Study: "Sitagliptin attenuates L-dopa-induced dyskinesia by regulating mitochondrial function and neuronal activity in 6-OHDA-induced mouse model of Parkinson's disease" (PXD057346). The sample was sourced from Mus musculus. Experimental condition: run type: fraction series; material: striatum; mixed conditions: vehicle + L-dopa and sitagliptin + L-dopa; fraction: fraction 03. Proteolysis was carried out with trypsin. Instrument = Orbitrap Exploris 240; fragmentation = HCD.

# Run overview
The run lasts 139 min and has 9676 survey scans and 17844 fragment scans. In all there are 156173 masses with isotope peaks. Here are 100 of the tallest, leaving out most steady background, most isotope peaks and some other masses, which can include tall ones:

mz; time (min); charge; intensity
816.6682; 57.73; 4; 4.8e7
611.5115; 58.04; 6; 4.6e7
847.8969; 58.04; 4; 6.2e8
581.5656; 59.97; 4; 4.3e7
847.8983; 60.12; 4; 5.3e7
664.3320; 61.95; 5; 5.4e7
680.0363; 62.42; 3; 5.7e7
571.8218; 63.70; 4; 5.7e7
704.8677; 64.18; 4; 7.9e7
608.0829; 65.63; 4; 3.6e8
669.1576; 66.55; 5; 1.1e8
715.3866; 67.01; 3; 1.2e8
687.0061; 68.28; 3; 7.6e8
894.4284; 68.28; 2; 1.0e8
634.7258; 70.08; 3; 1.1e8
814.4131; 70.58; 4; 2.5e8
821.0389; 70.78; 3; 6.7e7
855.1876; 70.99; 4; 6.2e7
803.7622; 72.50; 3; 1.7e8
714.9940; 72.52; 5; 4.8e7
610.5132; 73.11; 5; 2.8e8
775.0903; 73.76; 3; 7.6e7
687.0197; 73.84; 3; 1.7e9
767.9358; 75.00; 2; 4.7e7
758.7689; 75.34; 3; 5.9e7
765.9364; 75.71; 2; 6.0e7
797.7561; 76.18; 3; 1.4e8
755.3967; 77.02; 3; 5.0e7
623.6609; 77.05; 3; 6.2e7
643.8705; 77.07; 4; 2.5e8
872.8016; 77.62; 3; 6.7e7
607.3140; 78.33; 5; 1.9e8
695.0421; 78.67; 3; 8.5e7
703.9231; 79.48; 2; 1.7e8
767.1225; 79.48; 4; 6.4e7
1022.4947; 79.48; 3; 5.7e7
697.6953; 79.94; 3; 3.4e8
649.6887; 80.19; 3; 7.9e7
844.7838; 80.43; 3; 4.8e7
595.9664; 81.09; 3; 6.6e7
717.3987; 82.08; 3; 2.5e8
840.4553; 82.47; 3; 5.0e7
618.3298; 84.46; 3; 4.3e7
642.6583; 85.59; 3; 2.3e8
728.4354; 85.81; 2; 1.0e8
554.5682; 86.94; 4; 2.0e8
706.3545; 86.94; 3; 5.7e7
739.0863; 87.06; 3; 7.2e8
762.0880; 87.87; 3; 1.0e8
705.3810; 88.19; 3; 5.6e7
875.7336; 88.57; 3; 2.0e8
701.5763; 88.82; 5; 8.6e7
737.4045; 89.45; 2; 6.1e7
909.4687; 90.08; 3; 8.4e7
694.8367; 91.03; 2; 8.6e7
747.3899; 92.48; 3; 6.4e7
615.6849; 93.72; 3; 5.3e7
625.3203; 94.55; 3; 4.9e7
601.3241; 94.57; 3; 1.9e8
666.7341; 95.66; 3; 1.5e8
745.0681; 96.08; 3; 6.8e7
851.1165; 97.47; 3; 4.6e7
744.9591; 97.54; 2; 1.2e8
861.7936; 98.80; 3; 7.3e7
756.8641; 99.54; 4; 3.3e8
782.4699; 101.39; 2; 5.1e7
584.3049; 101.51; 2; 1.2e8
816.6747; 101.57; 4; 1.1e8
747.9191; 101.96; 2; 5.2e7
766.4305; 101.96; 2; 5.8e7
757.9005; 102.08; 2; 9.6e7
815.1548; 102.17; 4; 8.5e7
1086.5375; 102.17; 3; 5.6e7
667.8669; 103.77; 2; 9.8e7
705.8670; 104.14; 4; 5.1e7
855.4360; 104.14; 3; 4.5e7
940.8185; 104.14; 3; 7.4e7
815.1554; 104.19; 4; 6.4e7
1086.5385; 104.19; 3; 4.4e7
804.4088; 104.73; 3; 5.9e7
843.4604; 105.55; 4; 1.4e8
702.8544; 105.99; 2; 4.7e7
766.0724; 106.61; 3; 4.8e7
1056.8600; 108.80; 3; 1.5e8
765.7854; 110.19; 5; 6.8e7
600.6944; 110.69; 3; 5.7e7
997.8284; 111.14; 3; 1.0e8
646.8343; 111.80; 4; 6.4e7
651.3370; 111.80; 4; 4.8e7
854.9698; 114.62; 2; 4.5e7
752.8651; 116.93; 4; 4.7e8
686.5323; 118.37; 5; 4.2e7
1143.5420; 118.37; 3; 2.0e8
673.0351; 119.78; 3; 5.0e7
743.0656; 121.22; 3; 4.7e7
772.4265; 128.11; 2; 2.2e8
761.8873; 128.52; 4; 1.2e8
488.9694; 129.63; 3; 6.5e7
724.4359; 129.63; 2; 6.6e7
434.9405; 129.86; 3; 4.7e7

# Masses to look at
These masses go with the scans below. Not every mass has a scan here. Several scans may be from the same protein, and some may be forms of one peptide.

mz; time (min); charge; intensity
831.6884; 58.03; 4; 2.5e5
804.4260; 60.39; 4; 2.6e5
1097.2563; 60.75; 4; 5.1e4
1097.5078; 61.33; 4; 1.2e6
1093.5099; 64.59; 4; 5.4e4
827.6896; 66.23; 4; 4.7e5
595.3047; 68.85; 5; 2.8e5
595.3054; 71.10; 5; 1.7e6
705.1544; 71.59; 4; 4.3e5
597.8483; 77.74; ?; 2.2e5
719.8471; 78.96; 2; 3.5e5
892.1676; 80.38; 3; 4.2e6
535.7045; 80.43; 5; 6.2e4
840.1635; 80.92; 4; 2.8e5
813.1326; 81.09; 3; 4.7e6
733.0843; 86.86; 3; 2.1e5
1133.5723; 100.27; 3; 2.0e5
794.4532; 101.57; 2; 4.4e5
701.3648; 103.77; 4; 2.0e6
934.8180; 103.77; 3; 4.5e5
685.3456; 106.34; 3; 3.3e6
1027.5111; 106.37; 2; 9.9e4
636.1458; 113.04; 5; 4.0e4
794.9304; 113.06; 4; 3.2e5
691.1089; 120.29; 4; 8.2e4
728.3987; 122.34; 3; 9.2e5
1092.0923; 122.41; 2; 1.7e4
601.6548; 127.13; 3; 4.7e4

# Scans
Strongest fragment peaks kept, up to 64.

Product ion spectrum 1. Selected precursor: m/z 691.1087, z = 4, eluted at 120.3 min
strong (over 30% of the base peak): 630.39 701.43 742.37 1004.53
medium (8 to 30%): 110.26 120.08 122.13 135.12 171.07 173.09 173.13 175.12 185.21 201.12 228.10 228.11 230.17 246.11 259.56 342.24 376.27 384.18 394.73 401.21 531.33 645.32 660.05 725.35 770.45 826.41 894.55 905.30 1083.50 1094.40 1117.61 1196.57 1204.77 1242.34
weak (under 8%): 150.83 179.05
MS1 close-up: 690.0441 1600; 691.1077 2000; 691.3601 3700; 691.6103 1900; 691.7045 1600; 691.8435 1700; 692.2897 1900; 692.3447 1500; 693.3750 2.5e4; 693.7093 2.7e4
What each peak is: 175.12: y1 +R, 401.21: y3 +PE, 645.32: y5 +PF, 742.37: y6 +P, 531.33: b3 +[TMT6plex]-LST, 630.39: b4 +V, 701.43: b5 +A, 1004.53: b8 +STD, 1117.61: b9 +I, 384.18: y3-NH3, 725.35: y6-NH3, 1083.50: y9-CH4SO, 1196.57: y10-CH4SO, 770.45: b6-H2O, 173.09: internal-AT, 173.13: internal-TV-CO, 201.12: internal-TV, 120.08: imm. F, 230.17: whole tag
Plausible peptides:
  [TMT6plex]-LSTVASTDILATVLEEM[Oxidation]PPFPER (confidence 0.90)

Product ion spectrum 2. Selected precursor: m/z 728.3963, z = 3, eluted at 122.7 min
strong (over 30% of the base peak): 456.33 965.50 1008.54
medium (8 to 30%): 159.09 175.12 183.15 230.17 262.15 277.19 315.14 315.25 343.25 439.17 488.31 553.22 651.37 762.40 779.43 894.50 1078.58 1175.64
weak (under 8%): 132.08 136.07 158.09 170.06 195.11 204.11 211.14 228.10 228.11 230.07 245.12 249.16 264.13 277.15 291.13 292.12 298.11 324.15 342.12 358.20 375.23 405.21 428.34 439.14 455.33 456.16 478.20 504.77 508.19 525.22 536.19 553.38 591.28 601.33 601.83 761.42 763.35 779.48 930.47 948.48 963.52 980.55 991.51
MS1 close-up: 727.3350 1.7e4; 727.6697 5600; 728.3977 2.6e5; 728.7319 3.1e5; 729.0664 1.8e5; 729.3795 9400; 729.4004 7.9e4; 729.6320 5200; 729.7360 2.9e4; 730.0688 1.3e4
What each peak is: 175.12: y1 +R, 262.15: y2 +S, 375.23: y3 +L, 488.31: y4 +L, 651.37: y5 +Y, 779.43: y6 +Q, 965.50: y7 +W, 1078.58: y8 +L, 1175.64: y9 +P, 343.25: b1 +[TMT6plex]-L, 456.33: b2 +L, 553.38: b3 +P, 779.48: b5 +PE, 894.50: b6 +D, 1008.54: b7 +N, 158.09: y1-NH3, 245.12: y2-NH3, 358.20: y3-NH3, 761.42: y6-H2O, 762.40: y6-NH3, 948.48: y7-NH3, 991.51: b7-NH3, 315.25: a1, 428.34: a2, 980.55: a7, 183.15: internal-LP-CO, 195.11: internal-PP, 211.14: internal-LP, 230.07: internal-DN, 249.16: internal-YL-CO, 264.13: internal-QY-CO, 277.15: internal-YL, 292.12: internal-QY, 315.14: internal-WQ, 324.15: internal-PPE, 342.12: internal-PED, 405.21: internal-QYL, 439.17: internal-PPED, 456.16: internal-PEDN, 478.20: internal-WQY, 553.22: internal-PPEDN, 591.28: internal-LWQY, 136.07: imm. Y, 159.09: imm. W, 230.17: whole tag
Plausible peptides:
  [TMT6plex]-LLPPEDNPLWQYLLSR (confidence 0.99)

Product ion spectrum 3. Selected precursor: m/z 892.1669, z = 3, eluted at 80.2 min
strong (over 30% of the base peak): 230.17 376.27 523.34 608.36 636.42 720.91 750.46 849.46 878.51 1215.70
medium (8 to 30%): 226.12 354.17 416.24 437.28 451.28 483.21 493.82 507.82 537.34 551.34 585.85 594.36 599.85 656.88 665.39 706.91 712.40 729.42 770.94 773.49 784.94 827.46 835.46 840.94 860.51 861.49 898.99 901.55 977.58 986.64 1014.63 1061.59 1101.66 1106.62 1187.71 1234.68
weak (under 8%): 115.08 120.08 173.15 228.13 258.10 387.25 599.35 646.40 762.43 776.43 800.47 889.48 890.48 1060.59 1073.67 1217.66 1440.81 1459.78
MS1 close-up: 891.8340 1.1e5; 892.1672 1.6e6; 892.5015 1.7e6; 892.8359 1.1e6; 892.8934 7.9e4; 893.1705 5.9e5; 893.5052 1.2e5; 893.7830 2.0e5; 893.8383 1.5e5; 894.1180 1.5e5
What each peak is: 376.27: y1 +K[TMT6plex], 523.34: y2 +F, 636.42: y3 +I, 750.46: y4 +N, 878.51: y5 +Q, 977.58: y6 +V, 1106.62: y7 +E, 1234.68: y8 +Q, 1459.78: y10 +PQ, 416.24: b1 +[TMT6plex]-W, 773.49: b2 +K[TMT6plex], 387.25: b2^2, 901.55: b3 +Q, 451.28: b3^2, 1014.63: b4 +L, 507.82: b4^2, 1101.66: b5 +S, 551.34: b5^2, 1215.70: b6 +N, 608.36: b6^2, 656.88: b7^2 +P, 1440.81: b8 +Q, 720.91: b8^2, 784.94: b9^2 +Q, 849.46: b10^2 +E, 898.99: b11^2 +V, 861.49: y5-NH3, 1217.66: y8-NH3, 599.35: b6-H2O^2, 599.85: b6-NH3^2, 712.40: b8-NH3^2, 776.43: b9-NH3^2, 840.94: b10-NH3^2, 890.48: b11-NH3^2, 986.64: a4, 1073.67: a5, 1187.71: a6, 226.12: internal-PQ, 228.13: internal-VQ, 258.10: internal-QE, 354.17: internal-PQQ, 483.21: internal-PQQE, 120.08: imm. F, 230.17: whole tag
Plausible peptides:
  [TMT6plex]-WK[TMT6plex]QLSNPQQEVQNIFK[TMT6plex] (confidence 0.99)

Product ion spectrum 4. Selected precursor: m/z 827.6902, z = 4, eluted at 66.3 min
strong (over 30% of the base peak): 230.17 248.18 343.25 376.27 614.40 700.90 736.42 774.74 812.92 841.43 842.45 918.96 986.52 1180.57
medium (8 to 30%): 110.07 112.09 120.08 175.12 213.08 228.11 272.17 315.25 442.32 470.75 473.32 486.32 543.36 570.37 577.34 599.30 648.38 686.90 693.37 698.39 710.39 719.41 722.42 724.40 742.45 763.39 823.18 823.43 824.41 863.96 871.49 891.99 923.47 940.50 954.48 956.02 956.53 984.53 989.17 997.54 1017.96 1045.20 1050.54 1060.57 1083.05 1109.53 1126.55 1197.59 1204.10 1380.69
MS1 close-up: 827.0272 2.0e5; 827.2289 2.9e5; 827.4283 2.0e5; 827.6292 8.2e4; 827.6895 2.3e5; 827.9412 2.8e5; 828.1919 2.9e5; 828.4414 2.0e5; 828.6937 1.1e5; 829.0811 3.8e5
What each peak is: 175.12: y1 +R, 272.17: y2 +P, 710.39: y6, 841.43: y7 +M, 940.50: y8 +V, 470.75: y8^2, 1126.55: y10 +GE, 1197.59: y11 +A, 599.30: y11^2, 763.39: y14^2 +QTV, 812.92: y15^2 +V, 918.96: y17^2 +PD, 954.48: y18^2 +A, 774.74: y20^3 +GK[TMT6plex], 989.17: y26^3, 343.25: b1 +[TMT6plex]-I, 442.32: b2 +V, 543.36: b3 +T, 614.40: b4 +A, 742.45: b5 +Q, 871.49: b6 +E, 986.52: b7 +N[Deamidated], 700.90: b9^2 +GK[TMT6plex], 736.42: b10^2 +A, 842.45: b12^2 +PD, 891.99: b13^2 +V, 956.02: b14^2 +Q, 693.37: y6-NH3, 824.41: y7-NH3, 923.47: y8-NH3, 1109.53: y10-NH3, 1180.57: y11-NH3, 1380.69: y13-NH3, 997.54: b15-H2O^2, 315.25: a1, 823.18: precursor-H2O^4, 823.43: precursor-NH3^4, 213.08: internal-PD, 486.32: internal-GK[TMT6plex]A, 112.09: imm. R-NH3, 230.17: whole tag
Plausible peptides:
  [TMT6plex]-IVTAQEN[Deamidated]GK[TMT6plex]APDVQTVAGEVMGPQRPR (confidence 0.98)

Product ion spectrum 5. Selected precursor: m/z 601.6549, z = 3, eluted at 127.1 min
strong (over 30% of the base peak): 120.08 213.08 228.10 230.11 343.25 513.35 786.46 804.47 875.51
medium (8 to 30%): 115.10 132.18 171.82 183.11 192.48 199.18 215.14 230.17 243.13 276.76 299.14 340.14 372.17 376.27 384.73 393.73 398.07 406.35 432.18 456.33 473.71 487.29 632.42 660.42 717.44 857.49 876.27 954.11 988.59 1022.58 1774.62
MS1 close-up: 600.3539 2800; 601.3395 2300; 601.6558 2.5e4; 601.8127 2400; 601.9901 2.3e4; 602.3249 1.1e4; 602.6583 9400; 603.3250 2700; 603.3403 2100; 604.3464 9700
What each peak is: 230.11: y2 +PN, 343.25: b1 +[TMT6plex]-I, 456.33: b2 +I, 513.35: b3 +G, 660.42: b4 +F, 717.44: b5 +G, 804.47: b6 +S, 875.51: b7 +A, 988.59: b8 +L, 213.08: y2-NH3, 786.46: b6-H2O, 857.49: b7-H2O, 632.42: a4, 215.14: internal-LE-CO, 243.13: internal-LE, 372.17: internal-LEE, 120.08: imm. F, 230.17: whole tag
Plausible peptides:
  [TMT6plex]-IIGFGSALLEEVDPN (confidence 0.99)

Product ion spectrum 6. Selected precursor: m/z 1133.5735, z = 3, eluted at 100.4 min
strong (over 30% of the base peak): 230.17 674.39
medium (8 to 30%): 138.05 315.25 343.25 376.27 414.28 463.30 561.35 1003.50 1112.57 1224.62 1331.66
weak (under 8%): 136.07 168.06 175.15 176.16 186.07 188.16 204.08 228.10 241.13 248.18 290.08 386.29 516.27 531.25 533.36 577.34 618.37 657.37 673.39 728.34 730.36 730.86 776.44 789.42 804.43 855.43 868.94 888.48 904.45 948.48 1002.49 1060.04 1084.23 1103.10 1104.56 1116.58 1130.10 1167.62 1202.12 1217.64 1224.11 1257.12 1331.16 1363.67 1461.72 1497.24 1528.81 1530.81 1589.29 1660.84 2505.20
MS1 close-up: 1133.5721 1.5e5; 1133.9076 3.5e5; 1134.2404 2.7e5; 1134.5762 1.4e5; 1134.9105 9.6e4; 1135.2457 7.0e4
What each peak is: 376.27: y1 +K[TMT6plex], 463.30: y2 +S, 577.34: y3 +N, 674.39: y4 +P, 789.42: y5 +D, 888.48: y6 +V, 1003.50: y7 +D, 1104.56: y8 +T, 1217.64: y9 +L, 1528.81: y12 +PTI, 1224.62: y20^2, 343.25: b1 +[TMT6plex]-I, 414.28: b2 +A, 561.35: b3 +F, 618.37: b4 +G, 804.43: b6 +GE, 657.37: y4-NH3, 1002.49: b8-CH4SO, 315.25: a1, 386.29: a2, 533.36: a3, 776.44: a6, 136.07: imm. Y, 230.17: whole tag
Plausible peptides:
  [TMT6plex]-IAFGGEM[Oxidation]DEATRYLAPTILTDVDPNSK[TMT6plex] (confidence 0.99)

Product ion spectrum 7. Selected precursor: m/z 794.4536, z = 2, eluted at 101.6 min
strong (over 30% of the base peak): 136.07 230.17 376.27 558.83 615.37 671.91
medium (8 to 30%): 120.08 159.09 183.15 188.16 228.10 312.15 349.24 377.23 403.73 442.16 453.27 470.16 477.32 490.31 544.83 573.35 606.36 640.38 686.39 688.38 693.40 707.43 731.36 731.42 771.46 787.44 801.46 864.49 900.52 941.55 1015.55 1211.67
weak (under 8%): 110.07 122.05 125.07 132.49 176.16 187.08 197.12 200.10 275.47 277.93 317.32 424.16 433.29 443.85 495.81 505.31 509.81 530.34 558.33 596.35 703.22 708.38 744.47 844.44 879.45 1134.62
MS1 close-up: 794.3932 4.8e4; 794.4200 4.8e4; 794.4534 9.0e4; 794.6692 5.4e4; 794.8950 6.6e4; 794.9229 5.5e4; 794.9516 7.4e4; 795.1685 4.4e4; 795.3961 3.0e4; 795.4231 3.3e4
What each peak is: 376.27: y1 +K[TMT6plex], 477.32: y2 +T, 640.38: y3 +Y, 787.44: y4 +F, 900.52: y5 +I, 1015.55: y6 +D, 1211.67: y8 +PV, 377.23: b1 +[TMT6plex]-F, 573.35: b3 +PV, 688.38: b4 +D, 801.46: b5 +I, 349.24: a1, 312.15: internal-PVD, 120.08: imm. F, 136.07: imm. Y, 230.17: whole tag
Plausible peptides:
  [TMT6plex]-FPVDIFYTK[TMT6plex] (confidence 0.99)

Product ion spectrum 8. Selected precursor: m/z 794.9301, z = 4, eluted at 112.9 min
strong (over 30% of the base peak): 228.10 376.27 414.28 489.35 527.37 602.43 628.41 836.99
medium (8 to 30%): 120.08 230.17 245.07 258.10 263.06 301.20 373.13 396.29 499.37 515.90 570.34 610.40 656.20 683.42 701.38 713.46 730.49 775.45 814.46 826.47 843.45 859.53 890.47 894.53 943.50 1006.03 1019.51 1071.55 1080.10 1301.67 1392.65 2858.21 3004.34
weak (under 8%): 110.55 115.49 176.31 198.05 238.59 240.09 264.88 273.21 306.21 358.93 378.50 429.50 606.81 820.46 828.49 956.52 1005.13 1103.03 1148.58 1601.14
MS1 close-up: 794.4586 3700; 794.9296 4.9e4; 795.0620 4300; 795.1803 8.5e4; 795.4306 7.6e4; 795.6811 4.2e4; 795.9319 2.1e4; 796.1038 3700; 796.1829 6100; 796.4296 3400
What each peak is: 376.27: y1 +K[TMT6plex], 489.35: y2 +L, 602.43: y3 +L, 730.49: y4 +Q, 859.53: y5 +E, 836.99: y10^2, 301.20: b1 +[TMT6plex]-A, 414.28: b2 +I, 527.37: b3 +L, 628.41: b4 +T, 775.45: b5 +M[Oxidation], 890.47: b6 +D, 1019.51: b7 +E, 713.46: y4-NH3, 828.49: y10-NH3^2, 610.40: b4-H2O, 826.47: b6-CH4SO, 273.21: a1, 499.37: a3, 240.09: internal-EQ-H2O, 245.07: internal-DE, 258.10: internal-EQ, 263.06: internal-M[Oxidation]D, 373.13: internal-DEQ, 570.34: internal-PK[TMT6plex]D, 683.42: internal-DLPK[TMT6plex], 701.38: internal-PK[TMT6plex]DM, 814.46: internal-PK[TMT6plex]DML, 943.50: internal-PK[TMT6plex]DMLE, 230.17: whole tag
Plausible peptides:
  [TMT6plex]-AILTM[Oxidation]DEQEDLPK[TMT6plex]DMLEQLLK[TMT6plex] (confidence 0.99)

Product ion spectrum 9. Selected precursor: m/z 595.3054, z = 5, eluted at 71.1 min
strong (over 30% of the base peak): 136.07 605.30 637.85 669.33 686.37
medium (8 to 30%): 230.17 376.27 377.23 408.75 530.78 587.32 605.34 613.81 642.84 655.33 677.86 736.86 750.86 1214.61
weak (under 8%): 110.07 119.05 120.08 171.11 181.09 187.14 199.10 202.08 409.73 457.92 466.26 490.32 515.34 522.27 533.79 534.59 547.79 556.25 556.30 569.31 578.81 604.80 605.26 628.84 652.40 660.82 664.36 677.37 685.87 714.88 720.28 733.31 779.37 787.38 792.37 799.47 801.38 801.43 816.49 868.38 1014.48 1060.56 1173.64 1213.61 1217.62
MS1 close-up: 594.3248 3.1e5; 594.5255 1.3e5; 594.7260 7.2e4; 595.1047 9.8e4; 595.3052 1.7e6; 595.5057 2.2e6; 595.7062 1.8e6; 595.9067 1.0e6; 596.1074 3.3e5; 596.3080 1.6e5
What each peak is: 376.27: y1 +K[TMT6plex], 816.49: y4 +FHR, 408.75: y4^2, 466.26: y5^2 +D, 1060.56: y6 +E, 530.78: y6^2, 1173.64: y7 +I, 587.32: y7^2, 637.85: y8^2 +T, 686.37: y9^2 +P, 457.92: y9^3, 377.23: b1 +[TMT6plex]-F, 490.32: b2 +L, 605.34: b3 +N[Deamidated], 409.73: b5^2 +GR, 547.79: b7^2 +FE, 605.30: b8^2 +D, 669.33: b9^2 +Q, 750.86: b10^2 +Y, 801.38: b11^2 +T, 515.34: y2-NH3, 652.40: y3-NH3, 799.47: y4-NH3, 522.27: y6-NH3^2, 578.81: y7-NH3^2, 628.84: y8-H2O^2, 677.37: y9-H2O^2, 677.86: y9-NH3^2, 801.43: b5-NH3, 660.82: b9-NH3^2, 792.37: b11-H2O^2, 171.11: internal-TP-CO, 181.09: internal-TP-H2O, 199.10: internal-TP, 556.25: internal-DFHR, 110.07: imm. H, 120.08: imm. F, 136.07: imm. Y, 230.17: whole tag
Plausible peptides:
  [TMT6plex]-FLN[Deamidated]GRFEDQYTPTIEDFHRK[TMT6plex] (confidence 0.99)

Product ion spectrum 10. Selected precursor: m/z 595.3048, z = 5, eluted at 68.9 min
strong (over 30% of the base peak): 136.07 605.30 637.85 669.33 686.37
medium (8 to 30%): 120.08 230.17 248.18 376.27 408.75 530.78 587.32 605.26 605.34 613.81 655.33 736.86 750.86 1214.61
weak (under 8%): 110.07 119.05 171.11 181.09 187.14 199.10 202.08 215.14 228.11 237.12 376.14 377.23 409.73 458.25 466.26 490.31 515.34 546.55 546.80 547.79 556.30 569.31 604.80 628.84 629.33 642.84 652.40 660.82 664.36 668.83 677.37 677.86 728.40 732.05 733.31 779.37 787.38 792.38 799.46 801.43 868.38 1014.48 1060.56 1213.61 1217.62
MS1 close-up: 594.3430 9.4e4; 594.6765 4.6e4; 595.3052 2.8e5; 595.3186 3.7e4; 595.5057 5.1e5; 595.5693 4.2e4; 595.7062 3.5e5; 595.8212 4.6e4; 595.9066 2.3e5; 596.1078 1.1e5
The same precursor as scan 9, but 2 min earlier. Recurring here: scan 9's y1, y4^2, y5^2, y6, y6^2, y7^2, y8^2 and y9^2.
What each peak is: 376.27: y1 +K[TMT6plex], 408.75: y4^2 +FHR, 466.26: y5^2 +D, 1060.56: y6 +E, 530.78: y6^2, 587.32: y7^2 +I, 637.85: y8^2 +T, 686.37: y9^2 +P, 377.23: b1 +[TMT6plex]-F, 490.31: b2 +L, 605.34: b3 +N[Deamidated], 409.73: b5^2 +GR, 547.79: b7^2 +FE, 605.30: b8^2 +D, 669.33: b9^2 +Q, 750.86: b10^2 +Y, 515.34: y2-NH3, 652.40: y3-NH3, 799.46: y4-NH3, 628.84: y8-H2O^2, 629.33: y8-NH3^2, 677.37: y9-H2O^2, 677.86: y9-NH3^2, 801.43: b5-NH3, 660.82: b9-NH3^2, 792.38: b11-H2O^2, 171.11: internal-TP-CO, 181.09: internal-TP-H2O, 187.14: internal-TI-CO, 199.10: internal-TP, 215.14: internal-TI, 110.07: imm. H, 120.08: imm. F, 136.07: imm. Y, 230.17: whole tag
Plausible peptides:
  [TMT6plex]-FLN[Deamidated]GRFEDQYTPTIEDFHRK[TMT6plex] (confidence 0.99)

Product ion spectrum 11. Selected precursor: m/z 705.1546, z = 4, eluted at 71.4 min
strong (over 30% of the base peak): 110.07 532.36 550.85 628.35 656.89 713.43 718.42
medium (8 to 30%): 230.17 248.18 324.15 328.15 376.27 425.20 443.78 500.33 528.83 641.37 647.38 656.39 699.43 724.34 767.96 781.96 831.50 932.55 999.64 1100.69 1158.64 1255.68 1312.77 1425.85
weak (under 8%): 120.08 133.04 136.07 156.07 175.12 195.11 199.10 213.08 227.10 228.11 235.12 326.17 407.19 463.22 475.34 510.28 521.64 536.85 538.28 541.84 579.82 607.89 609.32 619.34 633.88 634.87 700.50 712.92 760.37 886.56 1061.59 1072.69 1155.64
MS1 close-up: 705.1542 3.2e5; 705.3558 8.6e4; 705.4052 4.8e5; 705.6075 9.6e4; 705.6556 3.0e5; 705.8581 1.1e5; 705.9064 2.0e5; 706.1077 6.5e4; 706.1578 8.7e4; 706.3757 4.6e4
What each peak is: 376.27: y1 +K[TMT6plex], 475.34: y2 +V, 532.36: y3 +G, 647.38: y4 +D, 718.42: y5 +A, 831.50: y6 +I, 932.55: y7 +T, 1061.59: y8 +E, 1158.64: y9 +P, 579.82: y9^2, 1255.68: y10 +P, 628.35: y10^2, 700.50: b2 +[TMT6plex]-LK[TMT6plex], 886.56: b4 +GE, 443.78: b4^2, 999.64: b5 +L, 500.33: b5^2, 1100.69: b6 +T, 550.85: b6^2, 1312.77: b8 +PN[Deamidated], 656.89: b8^2, 1425.85: b9 +L, 713.43: b9^2, 781.96: b10^2 +H, 521.64: b10^3, 619.34: y10-H2O^2, 541.84: b6-H2O^2, 1072.69: a6, 195.11: internal-PP, 199.10: internal-TP, 213.08: internal-PN[Deamidated], 227.10: internal-PE, 235.12: internal-HP, 324.15: internal-PPE, 326.17: internal-PN[Deamidated]L, 328.15: internal-PET, 425.20: internal-PPET, 463.22: internal-PN[Deamidated]LH, 538.28: internal-PPETI, 609.32: internal-PPETIA, 110.07: imm. H, 230.17: whole tag
Plausible peptides:
  [TMT6plex]-LK[TMT6plex]GELTPN[Deamidated]LHPPETIADGVK[TMT6plex] (confidence 0.98)

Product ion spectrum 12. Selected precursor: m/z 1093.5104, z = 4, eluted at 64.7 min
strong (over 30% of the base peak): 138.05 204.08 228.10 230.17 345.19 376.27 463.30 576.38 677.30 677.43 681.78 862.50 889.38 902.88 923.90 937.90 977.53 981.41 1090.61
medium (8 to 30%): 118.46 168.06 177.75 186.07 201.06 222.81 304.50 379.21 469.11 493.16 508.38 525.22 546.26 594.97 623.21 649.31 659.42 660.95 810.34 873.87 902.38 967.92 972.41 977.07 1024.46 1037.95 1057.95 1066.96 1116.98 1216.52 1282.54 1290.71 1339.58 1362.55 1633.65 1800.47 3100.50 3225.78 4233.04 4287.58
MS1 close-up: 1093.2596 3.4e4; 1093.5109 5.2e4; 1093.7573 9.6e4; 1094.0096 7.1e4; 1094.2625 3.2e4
What each peak is: 376.27: y1 +K[TMT6plex], 463.30: y2 +S, 576.38: y3 +L, 677.43: y4 +T, 862.50: y6 +GQ, 977.53: y7 +D, 1090.61: y8 +I, 345.19: b1 +[TMT6plex]-D, 546.26: b3 +SN, 677.30: b4 +M, 889.38: b6 +PD, 1362.55: b10, 681.78: b10^2, 873.87: b13^2 +QQQ, 902.38: b14^2 +G, 937.90: b15^2 +A, 981.41: b16^2 +S, 1037.95: b17^2 +L, 1116.98: b19^2 +GT, 659.42: y4-H2O, 972.41: b16-H2O^2, 1057.95: b18-NH3^2, 649.31: a4, 230.17: whole tag, 902.88: b14^2 13C
Plausible peptides:
  [TMT6plex]-DSNMPDSRDDQQQGASLGTSQDNSQTSSLIDGQTLSK[TMT6plex] isolated at M+1 (confidence 0.90)
  [TMT6plex]-DSNMPDSRDDQQQGASLGTSQ[Deamidated]DNSQTSSLIDGQTLSK[TMT6plex] (confidence 0.05)

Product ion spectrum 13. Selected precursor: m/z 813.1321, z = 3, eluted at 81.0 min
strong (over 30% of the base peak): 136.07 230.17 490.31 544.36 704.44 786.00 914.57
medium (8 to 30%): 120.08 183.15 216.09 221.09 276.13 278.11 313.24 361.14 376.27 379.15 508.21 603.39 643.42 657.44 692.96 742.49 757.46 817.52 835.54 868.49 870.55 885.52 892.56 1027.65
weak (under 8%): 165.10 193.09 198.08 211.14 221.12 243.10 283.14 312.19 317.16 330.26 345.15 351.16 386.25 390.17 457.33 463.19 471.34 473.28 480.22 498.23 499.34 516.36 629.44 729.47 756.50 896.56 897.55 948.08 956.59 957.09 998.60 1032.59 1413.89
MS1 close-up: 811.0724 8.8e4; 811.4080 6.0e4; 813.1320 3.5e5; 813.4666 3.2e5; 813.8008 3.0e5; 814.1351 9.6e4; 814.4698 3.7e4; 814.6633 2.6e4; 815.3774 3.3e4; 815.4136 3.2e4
What each peak is: 376.27: y1 +K[TMT6plex], 490.31: y2 +N, 603.39: y3 +L, 704.44: y4 +T, 817.52: y5 +I, 914.57: y6 +P, 1027.65: y7 +L, 692.96: y8^2 +K[TMT6plex], 742.49: y9^2 +V, 786.00: y10^2 +S, 835.54: y11^2 +V, 892.56: y12^2 +N, 956.59: y13^2 +Q, 221.09: b2 +YG, 278.11: b3 +G, 379.15: b4 +T, 473.28: y2-NH3, 896.56: y6-H2O, 897.55: y6-NH3, 948.08: y13-NH3^2, 361.14: b4-H2O, 508.21: b5-H2O, 193.09: a2, 351.16: a4, 183.15: internal-LP-CO, 198.08: internal-GGT-H2O, 211.14: internal-LP, 216.09: internal-GGT, 243.10: internal-QN, 276.13: internal-FQ, 312.19: internal-PIT, 390.17: internal-FQN, 457.33: internal-VK[TMT6plex], 471.34: internal-K[TMT6plex]L, 544.36: internal-SVK[TMT6plex], 643.42: internal-VSVK[TMT6plex], 657.44: internal-SVK[TMT6plex]L, 120.08: imm. F, 136.07: imm. Y, 230.17: whole tag, 957.09: y13^2 13C
Plausible peptides:
  YGGTFQNVSVK[TMT6plex]LPITLNK[TMT6plex] (confidence 0.99)

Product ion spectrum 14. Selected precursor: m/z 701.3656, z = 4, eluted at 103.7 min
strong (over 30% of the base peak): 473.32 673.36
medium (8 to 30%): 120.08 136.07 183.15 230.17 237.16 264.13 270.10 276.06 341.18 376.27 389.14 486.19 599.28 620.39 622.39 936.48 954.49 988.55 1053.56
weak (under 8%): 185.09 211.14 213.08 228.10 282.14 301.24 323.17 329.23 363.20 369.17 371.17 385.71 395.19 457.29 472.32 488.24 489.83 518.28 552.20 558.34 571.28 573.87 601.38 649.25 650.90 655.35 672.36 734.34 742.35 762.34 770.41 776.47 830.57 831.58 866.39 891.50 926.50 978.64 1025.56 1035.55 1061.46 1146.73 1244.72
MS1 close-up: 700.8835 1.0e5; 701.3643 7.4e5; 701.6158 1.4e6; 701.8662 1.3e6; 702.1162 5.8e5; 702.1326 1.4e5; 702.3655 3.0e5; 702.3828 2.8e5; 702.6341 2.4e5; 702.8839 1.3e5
What each peak is: 376.27: y1 +K[TMT6plex], 473.32: y2 +P, 237.16: y2^2, 620.39: y3 +F, 776.47: y5 +GV, 891.50: y6 +N[Deamidated], 988.55: y7 +P, 329.23: b1 +[TMT6plex]-V, 457.29: b2 +Q, 558.34: b3 +T, 673.36: b4 +D, 770.41: b5 +P, 954.49: b7 +PS, 1053.56: b8 +V, 655.35: b4-H2O, 936.48: b7-H2O, 1035.55: b8-H2O, 301.24: a1, 926.50: a7, 1025.56: a8, 183.15: internal-PI-CO, 185.09: internal-PS, 211.14: internal-PI, 213.08: internal-DP, 264.13: internal-PPS-H2O, 270.10: internal-PN[Deamidated]G, 276.06: internal-C[Carbamidomethyl]D, 282.14: internal-PPS, 369.17: internal-PN[Deamidated]GV, 371.17: internal-PIC[Carbamidomethyl], 389.14: internal-IC[Carbamidomethyl]D, 486.19: internal-PIC[Carbamidomethyl]D, 552.20: internal-C[Carbamidomethyl]DLY, 599.28: internal-PIC[Carbamidomethyl]DL, 762.34: internal-PIC[Carbamidomethyl]DLY, 120.08: imm. F, 136.07: imm. Y, 230.17: whole tag
Plausible peptides:
  [TMT6plex]-VQTDPPSVPIC[Carbamidomethyl]DLYPN[Deamidated]GVFPK[TMT6plex] (confidence 0.99)

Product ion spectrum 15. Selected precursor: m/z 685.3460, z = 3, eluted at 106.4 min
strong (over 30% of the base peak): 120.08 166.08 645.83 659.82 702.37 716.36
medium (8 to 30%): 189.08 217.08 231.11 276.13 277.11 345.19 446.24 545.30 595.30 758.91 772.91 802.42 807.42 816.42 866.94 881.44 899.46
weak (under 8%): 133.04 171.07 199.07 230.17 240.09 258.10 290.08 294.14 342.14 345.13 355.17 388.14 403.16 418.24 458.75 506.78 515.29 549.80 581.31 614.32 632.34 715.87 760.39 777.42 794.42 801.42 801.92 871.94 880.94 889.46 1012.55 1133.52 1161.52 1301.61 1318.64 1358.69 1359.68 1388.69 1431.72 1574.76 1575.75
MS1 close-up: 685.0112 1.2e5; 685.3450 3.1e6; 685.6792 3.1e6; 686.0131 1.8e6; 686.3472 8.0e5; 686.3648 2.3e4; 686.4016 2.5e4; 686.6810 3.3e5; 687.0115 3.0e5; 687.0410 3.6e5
What each peak is: 166.08: y1 +F, 294.14: y2 +Q, 345.19: b1 +[TMT6plex]-D, 446.24: b2 +T, 545.30: b3 +V, 632.34: b4 +S, 760.39: b5 +Q, 458.75: b6^2 +R, 515.29: b7^2 +L, 595.30: b8^2 +C[Carbamidomethyl], 1318.64: b9 +E, 659.82: b9^2, 1431.72: b10 +L, 716.36: b10^2, 772.91: b11^2 +L, 816.42: b12^2 +S, 880.94: b13^2 +E, 276.13: y2-H2O, 277.11: y2-NH3, 614.32: b4-H2O, 899.46: b6-NH3, 1012.55: b7-NH3, 506.78: b7-NH3^2, 1301.61: b9-NH3, 807.42: b12-H2O^2, 871.94: b13-H2O^2, 418.24: a2, 189.08: internal-SE-CO, 199.07: internal-SE-H2O, 217.08: internal-SE, 240.09: internal-EQ-H2O, 258.10: internal-EQ, 290.08: internal-C[Carbamidomethyl]E, 345.13: internal-SEQ, 403.16: internal-LC[Carbamidomethyl]E, 120.08: imm. F, 133.04: imm. C(cam), 230.17: whole tag, 881.44: b13^2 13C
Plausible peptides:
  [TMT6plex]-DTVSQRLC[Carbamidomethyl]ELLSEQF (confidence 0.99)

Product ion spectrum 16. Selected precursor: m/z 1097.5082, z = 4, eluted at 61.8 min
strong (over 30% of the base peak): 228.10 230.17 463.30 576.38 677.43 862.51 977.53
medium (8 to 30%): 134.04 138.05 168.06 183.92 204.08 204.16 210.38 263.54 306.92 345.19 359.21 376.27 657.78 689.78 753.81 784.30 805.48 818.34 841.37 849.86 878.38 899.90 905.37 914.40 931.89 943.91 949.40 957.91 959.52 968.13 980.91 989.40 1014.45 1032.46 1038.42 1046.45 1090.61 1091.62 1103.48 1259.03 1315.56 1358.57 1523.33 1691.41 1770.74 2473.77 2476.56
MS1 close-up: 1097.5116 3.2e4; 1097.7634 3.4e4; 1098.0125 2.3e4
What each peak is: 376.27: y1 +K[TMT6plex], 463.30: y2 +S, 576.38: y3 +L, 677.43: y4 +T, 805.48: y5 +Q, 862.51: y6 +G, 977.53: y7 +D, 1090.61: y8 +I, 345.19: b1 +[TMT6plex]-D, 905.37: b6, 689.78: b10^2, 753.81: b11^2 +Q, 989.40: b16^2, 959.52: y7-H2O, 841.37: b6-CH4SO, 230.17: whole tag, 1091.62: y8 13C
Plausible peptides:
  [TMT6plex]-DSNM[Oxidation]PDSRDDQQQGASLGTSQDNSQTSSLIDGQTLSK[TMT6plex] isolated at M+1 (confidence 0.85)

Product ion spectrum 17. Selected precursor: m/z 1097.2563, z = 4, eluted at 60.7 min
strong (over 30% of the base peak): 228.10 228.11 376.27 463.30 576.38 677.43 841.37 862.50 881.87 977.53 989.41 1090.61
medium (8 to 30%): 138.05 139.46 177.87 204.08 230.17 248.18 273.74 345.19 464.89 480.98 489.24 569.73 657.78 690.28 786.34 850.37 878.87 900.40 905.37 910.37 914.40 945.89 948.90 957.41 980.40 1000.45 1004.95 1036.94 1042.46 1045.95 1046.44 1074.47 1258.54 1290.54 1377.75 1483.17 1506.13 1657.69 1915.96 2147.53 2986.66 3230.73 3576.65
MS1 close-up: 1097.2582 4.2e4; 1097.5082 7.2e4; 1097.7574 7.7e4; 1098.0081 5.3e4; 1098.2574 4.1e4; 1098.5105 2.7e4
What each peak is: 376.27: y1 +K[TMT6plex], 463.30: y2 +S, 576.38: y3 +L, 677.43: y4 +T, 862.50: y6 +GQ, 977.53: y7 +D, 1090.61: y8 +I, 1377.75: y11 +SSL, 345.19: b1 +[TMT6plex]-D, 905.37: b6, 881.87: b13^2, 910.37: b14^2 +G, 945.89: b15^2 +A, 989.41: b16^2 +S, 1045.95: b17^2 +L, 1074.47: b18^2 +G, 841.37: b6-CH4SO, 980.40: b16-H2O^2, 1036.94: b17-H2O^2, 230.17: whole tag, 1046.44: b17^2 13C
Plausible peptides:
  [TMT6plex]-DSNM[Oxidation]PDSRDDQQQGASLGTSQDNSQTSSLIDGQTLSK[TMT6plex] (confidence 0.90)

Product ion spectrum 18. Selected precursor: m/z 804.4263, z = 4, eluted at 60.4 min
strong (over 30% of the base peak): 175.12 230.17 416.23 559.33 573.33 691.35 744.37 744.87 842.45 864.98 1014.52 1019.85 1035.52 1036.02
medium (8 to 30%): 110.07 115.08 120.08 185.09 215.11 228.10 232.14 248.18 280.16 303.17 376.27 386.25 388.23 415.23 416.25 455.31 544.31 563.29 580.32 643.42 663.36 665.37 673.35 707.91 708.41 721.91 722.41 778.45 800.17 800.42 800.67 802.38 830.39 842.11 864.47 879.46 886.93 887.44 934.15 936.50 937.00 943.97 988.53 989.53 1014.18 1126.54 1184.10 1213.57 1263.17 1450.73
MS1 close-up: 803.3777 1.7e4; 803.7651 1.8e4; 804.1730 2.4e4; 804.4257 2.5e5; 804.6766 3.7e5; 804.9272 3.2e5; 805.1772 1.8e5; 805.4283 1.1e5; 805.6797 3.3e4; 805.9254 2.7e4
What each peak is: 175.12: y1 +R, 232.14: y2 +G, 303.17: y3 +A, 416.25: y4 +L, 544.31: y5 +Q, 673.35: y6 +E, 415.23: y7^2 +R, 744.37: y14^2, 830.39: y16^2 +GD, 886.93: y17^2 +L, 1035.52: y20^2 +PSI, 842.11: y22^3 +PK[TMT6plex], 416.23: b2 +[TMT6plex]-GE, 563.29: b3 +F, 691.35: b4 +Q, 573.33: b6^2 +PK[TMT6plex], 665.37: b8^2 +PS, 721.91: b9^2 +I, 778.45: b10^2 +L, 864.47: b12^2 +GD, 936.50: b14^2 +SG, 215.11: y2-NH3, 1126.54: y10-NH3, 1213.57: y11-NH3, 388.23: a2, 663.36: a4, 800.17: precursor-NH3^4, 185.09: internal-PS, 455.31: internal-PK[TMT6plex], 120.08: imm. F, 230.17: whole tag, 722.41: b9^2 13C, 744.87: y14^2 13C, 800.42: precursor-NH3^4 13C, 800.67: precursor-NH3^4 13C2, 864.98: b12^2 13C, 887.44: y17^2 13C, 937.00: b14^2 13C
Plausible peptides:
  [TMT6plex]-GEFQPK[TMT6plex]PSILGDSGISGQEREQLAGR (confidence 0.99)

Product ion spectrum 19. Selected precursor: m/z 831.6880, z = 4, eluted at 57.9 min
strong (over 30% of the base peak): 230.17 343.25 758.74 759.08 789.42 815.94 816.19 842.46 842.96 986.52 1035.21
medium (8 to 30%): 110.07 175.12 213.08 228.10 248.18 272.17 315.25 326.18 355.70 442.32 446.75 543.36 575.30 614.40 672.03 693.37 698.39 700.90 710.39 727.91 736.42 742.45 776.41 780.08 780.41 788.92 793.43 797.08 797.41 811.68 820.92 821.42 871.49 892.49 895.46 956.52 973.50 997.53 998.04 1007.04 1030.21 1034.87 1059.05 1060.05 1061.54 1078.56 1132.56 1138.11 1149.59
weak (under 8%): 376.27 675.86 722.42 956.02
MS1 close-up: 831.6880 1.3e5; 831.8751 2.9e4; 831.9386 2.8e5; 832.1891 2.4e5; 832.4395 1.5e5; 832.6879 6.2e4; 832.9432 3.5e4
Relative to scan 4, the neutral mass is about 15.99 Da heavier. Shared peaks include scan 4's b7, b9^2, b10^2, b12^2, b14^2, y1, y2 and y6. Moved by the same mass, divided by the ion's charge: scan 4's y15^2 to 820.92, y20^3 to 780.08.
What each peak is: 175.12: y1 +R, 272.17: y2 +P, 710.39: y6, 355.70: y6^2, 820.92: y15^2, 780.08: y20^3, 343.25: b1 +[TMT6plex]-I, 442.32: b2 +V, 543.36: b3 +T, 614.40: b4 +A, 742.45: b5 +Q, 871.49: b6 +E, 986.52: b7 +N[Deamidated], 700.90: b9^2 +GK[TMT6plex], 736.42: b10^2 +A, 842.46: b12^2 +PD, 956.02: b14^2 +VQ, 693.37: y6-NH3, 793.43: y7-CH4SO, 892.49: y8-CH4SO, 1078.56: y10-CH4SO, 1149.59: y11-CH4SO, 788.92: y15-CH4SO^2, 727.91: b10-NH3^2, 997.53: b15-H2O^2, 998.04: b15-NH3^2, 315.25: a1, 230.17: whole tag, 780.41: y20^3 13C, 789.42: y15-CH4SO^2 13C, 821.42: y15^2 13C, 842.96: b12^2 13C, 956.52: b14^2 13C
Plausible peptides:
  [TMT6plex]-IVTAQEN[Deamidated]GK[TMT6plex]APDVQTVAGEVM[Oxidation]GPQRPR (confidence 0.98)

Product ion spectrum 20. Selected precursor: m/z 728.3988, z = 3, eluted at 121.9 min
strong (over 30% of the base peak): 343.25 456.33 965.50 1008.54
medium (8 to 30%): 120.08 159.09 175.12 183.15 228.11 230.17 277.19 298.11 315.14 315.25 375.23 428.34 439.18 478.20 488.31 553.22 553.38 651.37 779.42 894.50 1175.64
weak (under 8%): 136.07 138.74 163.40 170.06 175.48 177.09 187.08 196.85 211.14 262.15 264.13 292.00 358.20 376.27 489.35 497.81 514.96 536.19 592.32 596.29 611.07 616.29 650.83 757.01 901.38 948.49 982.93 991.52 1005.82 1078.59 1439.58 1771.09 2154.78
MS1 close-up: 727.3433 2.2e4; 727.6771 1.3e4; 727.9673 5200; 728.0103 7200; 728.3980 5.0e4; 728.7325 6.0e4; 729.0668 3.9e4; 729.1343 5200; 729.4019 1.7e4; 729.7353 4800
Same precursor as scan 2. Recurring here: scan 2's y2, y3, y4, y5, y6, y7, y8 and y9.
What each peak is: 175.12: y1 +R, 262.15: y2 +S, 375.23: y3 +L, 488.31: y4 +L, 651.37: y5 +Y, 779.42: y6 +Q, 965.50: y7 +W, 1078.59: y8 +L, 1175.64: y9 +P, 343.25: b1 +[TMT6plex]-L, 456.33: b2 +L, 553.38: b3 +P, 894.50: b6 +PED, 1008.54: b7 +N, 358.20: y3-NH3, 948.49: y7-NH3, 991.52: b7-NH3, 315.25: a1, 428.34: a2, 183.15: internal-LP-CO, 211.14: internal-LP, 315.14: internal-WQ, 439.18: internal-PPED, 478.20: internal-WQY, 553.22: internal-PPEDN, 136.07: imm. Y, 159.09: imm. W, 230.17: whole tag
Plausible peptides:
  [TMT6plex]-LLPPEDNPLWQYLLSR (confidence 0.99)

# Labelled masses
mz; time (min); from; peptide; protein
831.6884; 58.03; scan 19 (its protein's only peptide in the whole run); [TMT6plex]-IVTAQEN[Deamidated]GK[TMT6plex]APDVQTVAGEVM[Oxidation]GPQRPR; Wdr44 (rests on one peptide)
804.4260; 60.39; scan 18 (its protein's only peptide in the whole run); [TMT6plex]-GEFQPK[TMT6plex]PSILGDSGISGQEREQLAGR; Lrch1 (rests on one peptide)
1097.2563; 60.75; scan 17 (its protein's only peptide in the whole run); [TMT6plex]-DSNM[Oxidation]PDSRDDQQQGASLGTSQDNSQTSSLIDGQTLSK[TMT6plex]; Acsbg1 (rests on one peptide)
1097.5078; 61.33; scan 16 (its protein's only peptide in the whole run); [TMT6plex]-DSNM[Oxidation]PDSRDDQQQGASLGTSQDNSQTSSLIDGQTLSK[TMT6plex] isolated at M+1; Acsbg1 (rests on one peptide)
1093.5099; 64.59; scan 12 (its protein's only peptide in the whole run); [TMT6plex]-DSNMPDSRDDQQQGASLGTSQDNSQTSSLIDGQTLSK[TMT6plex] isolated at M+1; Acsbg1 (rests on one peptide)
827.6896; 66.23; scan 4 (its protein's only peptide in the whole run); [TMT6plex]-IVTAQEN[Deamidated]GK[TMT6plex]APDVQTVAGEVMGPQRPR; Wdr44 (rests on one peptide)
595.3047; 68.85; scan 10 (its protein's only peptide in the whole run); [TMT6plex]-FLN[Deamidated]GRFEDQYTPTIEDFHRK[TMT6plex]; Rasd2 (rests on one peptide)
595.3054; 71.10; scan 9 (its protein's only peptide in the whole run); [TMT6plex]-FLN[Deamidated]GRFEDQYTPTIEDFHRK[TMT6plex]; Rasd2 (rests on one peptide)
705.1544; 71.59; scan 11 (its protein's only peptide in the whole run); [TMT6plex]-LK[TMT6plex]GELTPN[Deamidated]LHPPETIADGVK[TMT6plex]; Srr (rests on one peptide)
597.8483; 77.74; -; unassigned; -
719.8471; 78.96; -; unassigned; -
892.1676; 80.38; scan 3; [TMT6plex]-WK[TMT6plex]QLSNPQQEVQNIFK[TMT6plex]; Ap2a2
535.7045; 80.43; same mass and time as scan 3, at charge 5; [TMT6plex]-WK[TMT6plex]QLSNPQQEVQNIFK[TMT6plex]; Ap2a2
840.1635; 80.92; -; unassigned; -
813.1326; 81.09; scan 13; YGGTFQNVSVK[TMT6plex]LPITLNK[TMT6plex]; Ap2a2
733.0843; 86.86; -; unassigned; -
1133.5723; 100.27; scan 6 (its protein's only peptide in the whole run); [TMT6plex]-IAFGGEM[Oxidation]DEATRYLAPTILTDVDPNSK[TMT6plex]; Aldh3a2 (rests on one peptide)
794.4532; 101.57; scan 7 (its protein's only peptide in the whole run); [TMT6plex]-FPVDIFYTK[TMT6plex]; Dhx16 (rests on one peptide)
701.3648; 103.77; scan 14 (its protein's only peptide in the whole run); [TMT6plex]-VQTDPPSVPIC[Carbamidomethyl]DLYPN[Deamidated]GVFPK[TMT6plex]; Metap2 (rests on one peptide)
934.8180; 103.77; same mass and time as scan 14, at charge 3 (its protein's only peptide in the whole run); [TMT6plex]-VQTDPPSVPIC[Carbamidomethyl]DLYPN[Deamidated]GVFPK[TMT6plex]; Metap2 (rests on one peptide)
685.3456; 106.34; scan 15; [TMT6plex]-DTVSQRLC[Carbamidomethyl]ELLSEQF; Ap2a2
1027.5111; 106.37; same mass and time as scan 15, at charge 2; [TMT6plex]-DTVSQRLC[Carbamidomethyl]ELLSEQF; Ap2a2
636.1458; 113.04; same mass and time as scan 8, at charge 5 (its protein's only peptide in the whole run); [TMT6plex]-AILTM[Oxidation]DEQEDLPK[TMT6plex]DMLEQLLK[TMT6plex]; Daam1 (rests on one peptide)
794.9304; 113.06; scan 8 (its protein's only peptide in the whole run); [TMT6plex]-AILTM[Oxidation]DEQEDLPK[TMT6plex]DMLEQLLK[TMT6plex]; Daam1 (rests on one peptide)
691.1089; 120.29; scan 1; [TMT6plex]-LSTVASTDILATVLEEM[Oxidation]PPFPER; Ap2a2
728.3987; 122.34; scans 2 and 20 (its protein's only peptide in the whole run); [TMT6plex]-LLPPEDNPLWQYLLSR; Comtd1 (rests on one peptide)
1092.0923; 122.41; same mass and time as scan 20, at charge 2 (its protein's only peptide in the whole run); [TMT6plex]-LLPPEDNPLWQYLLSR; Comtd1 (rests on one peptide)
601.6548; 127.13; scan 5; [TMT6plex]-IIGFGSALLEEVDPN; Ap2a2

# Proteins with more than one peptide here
- Scans 1, 3, 5, 13 and 15: 5 peptides of AP-2 complex subunit alpha-2 (Ap2a2, P17427). These scans cover residues 585-607, 807-824, 840-855, 869-883 and 924-938 of its 938 residues.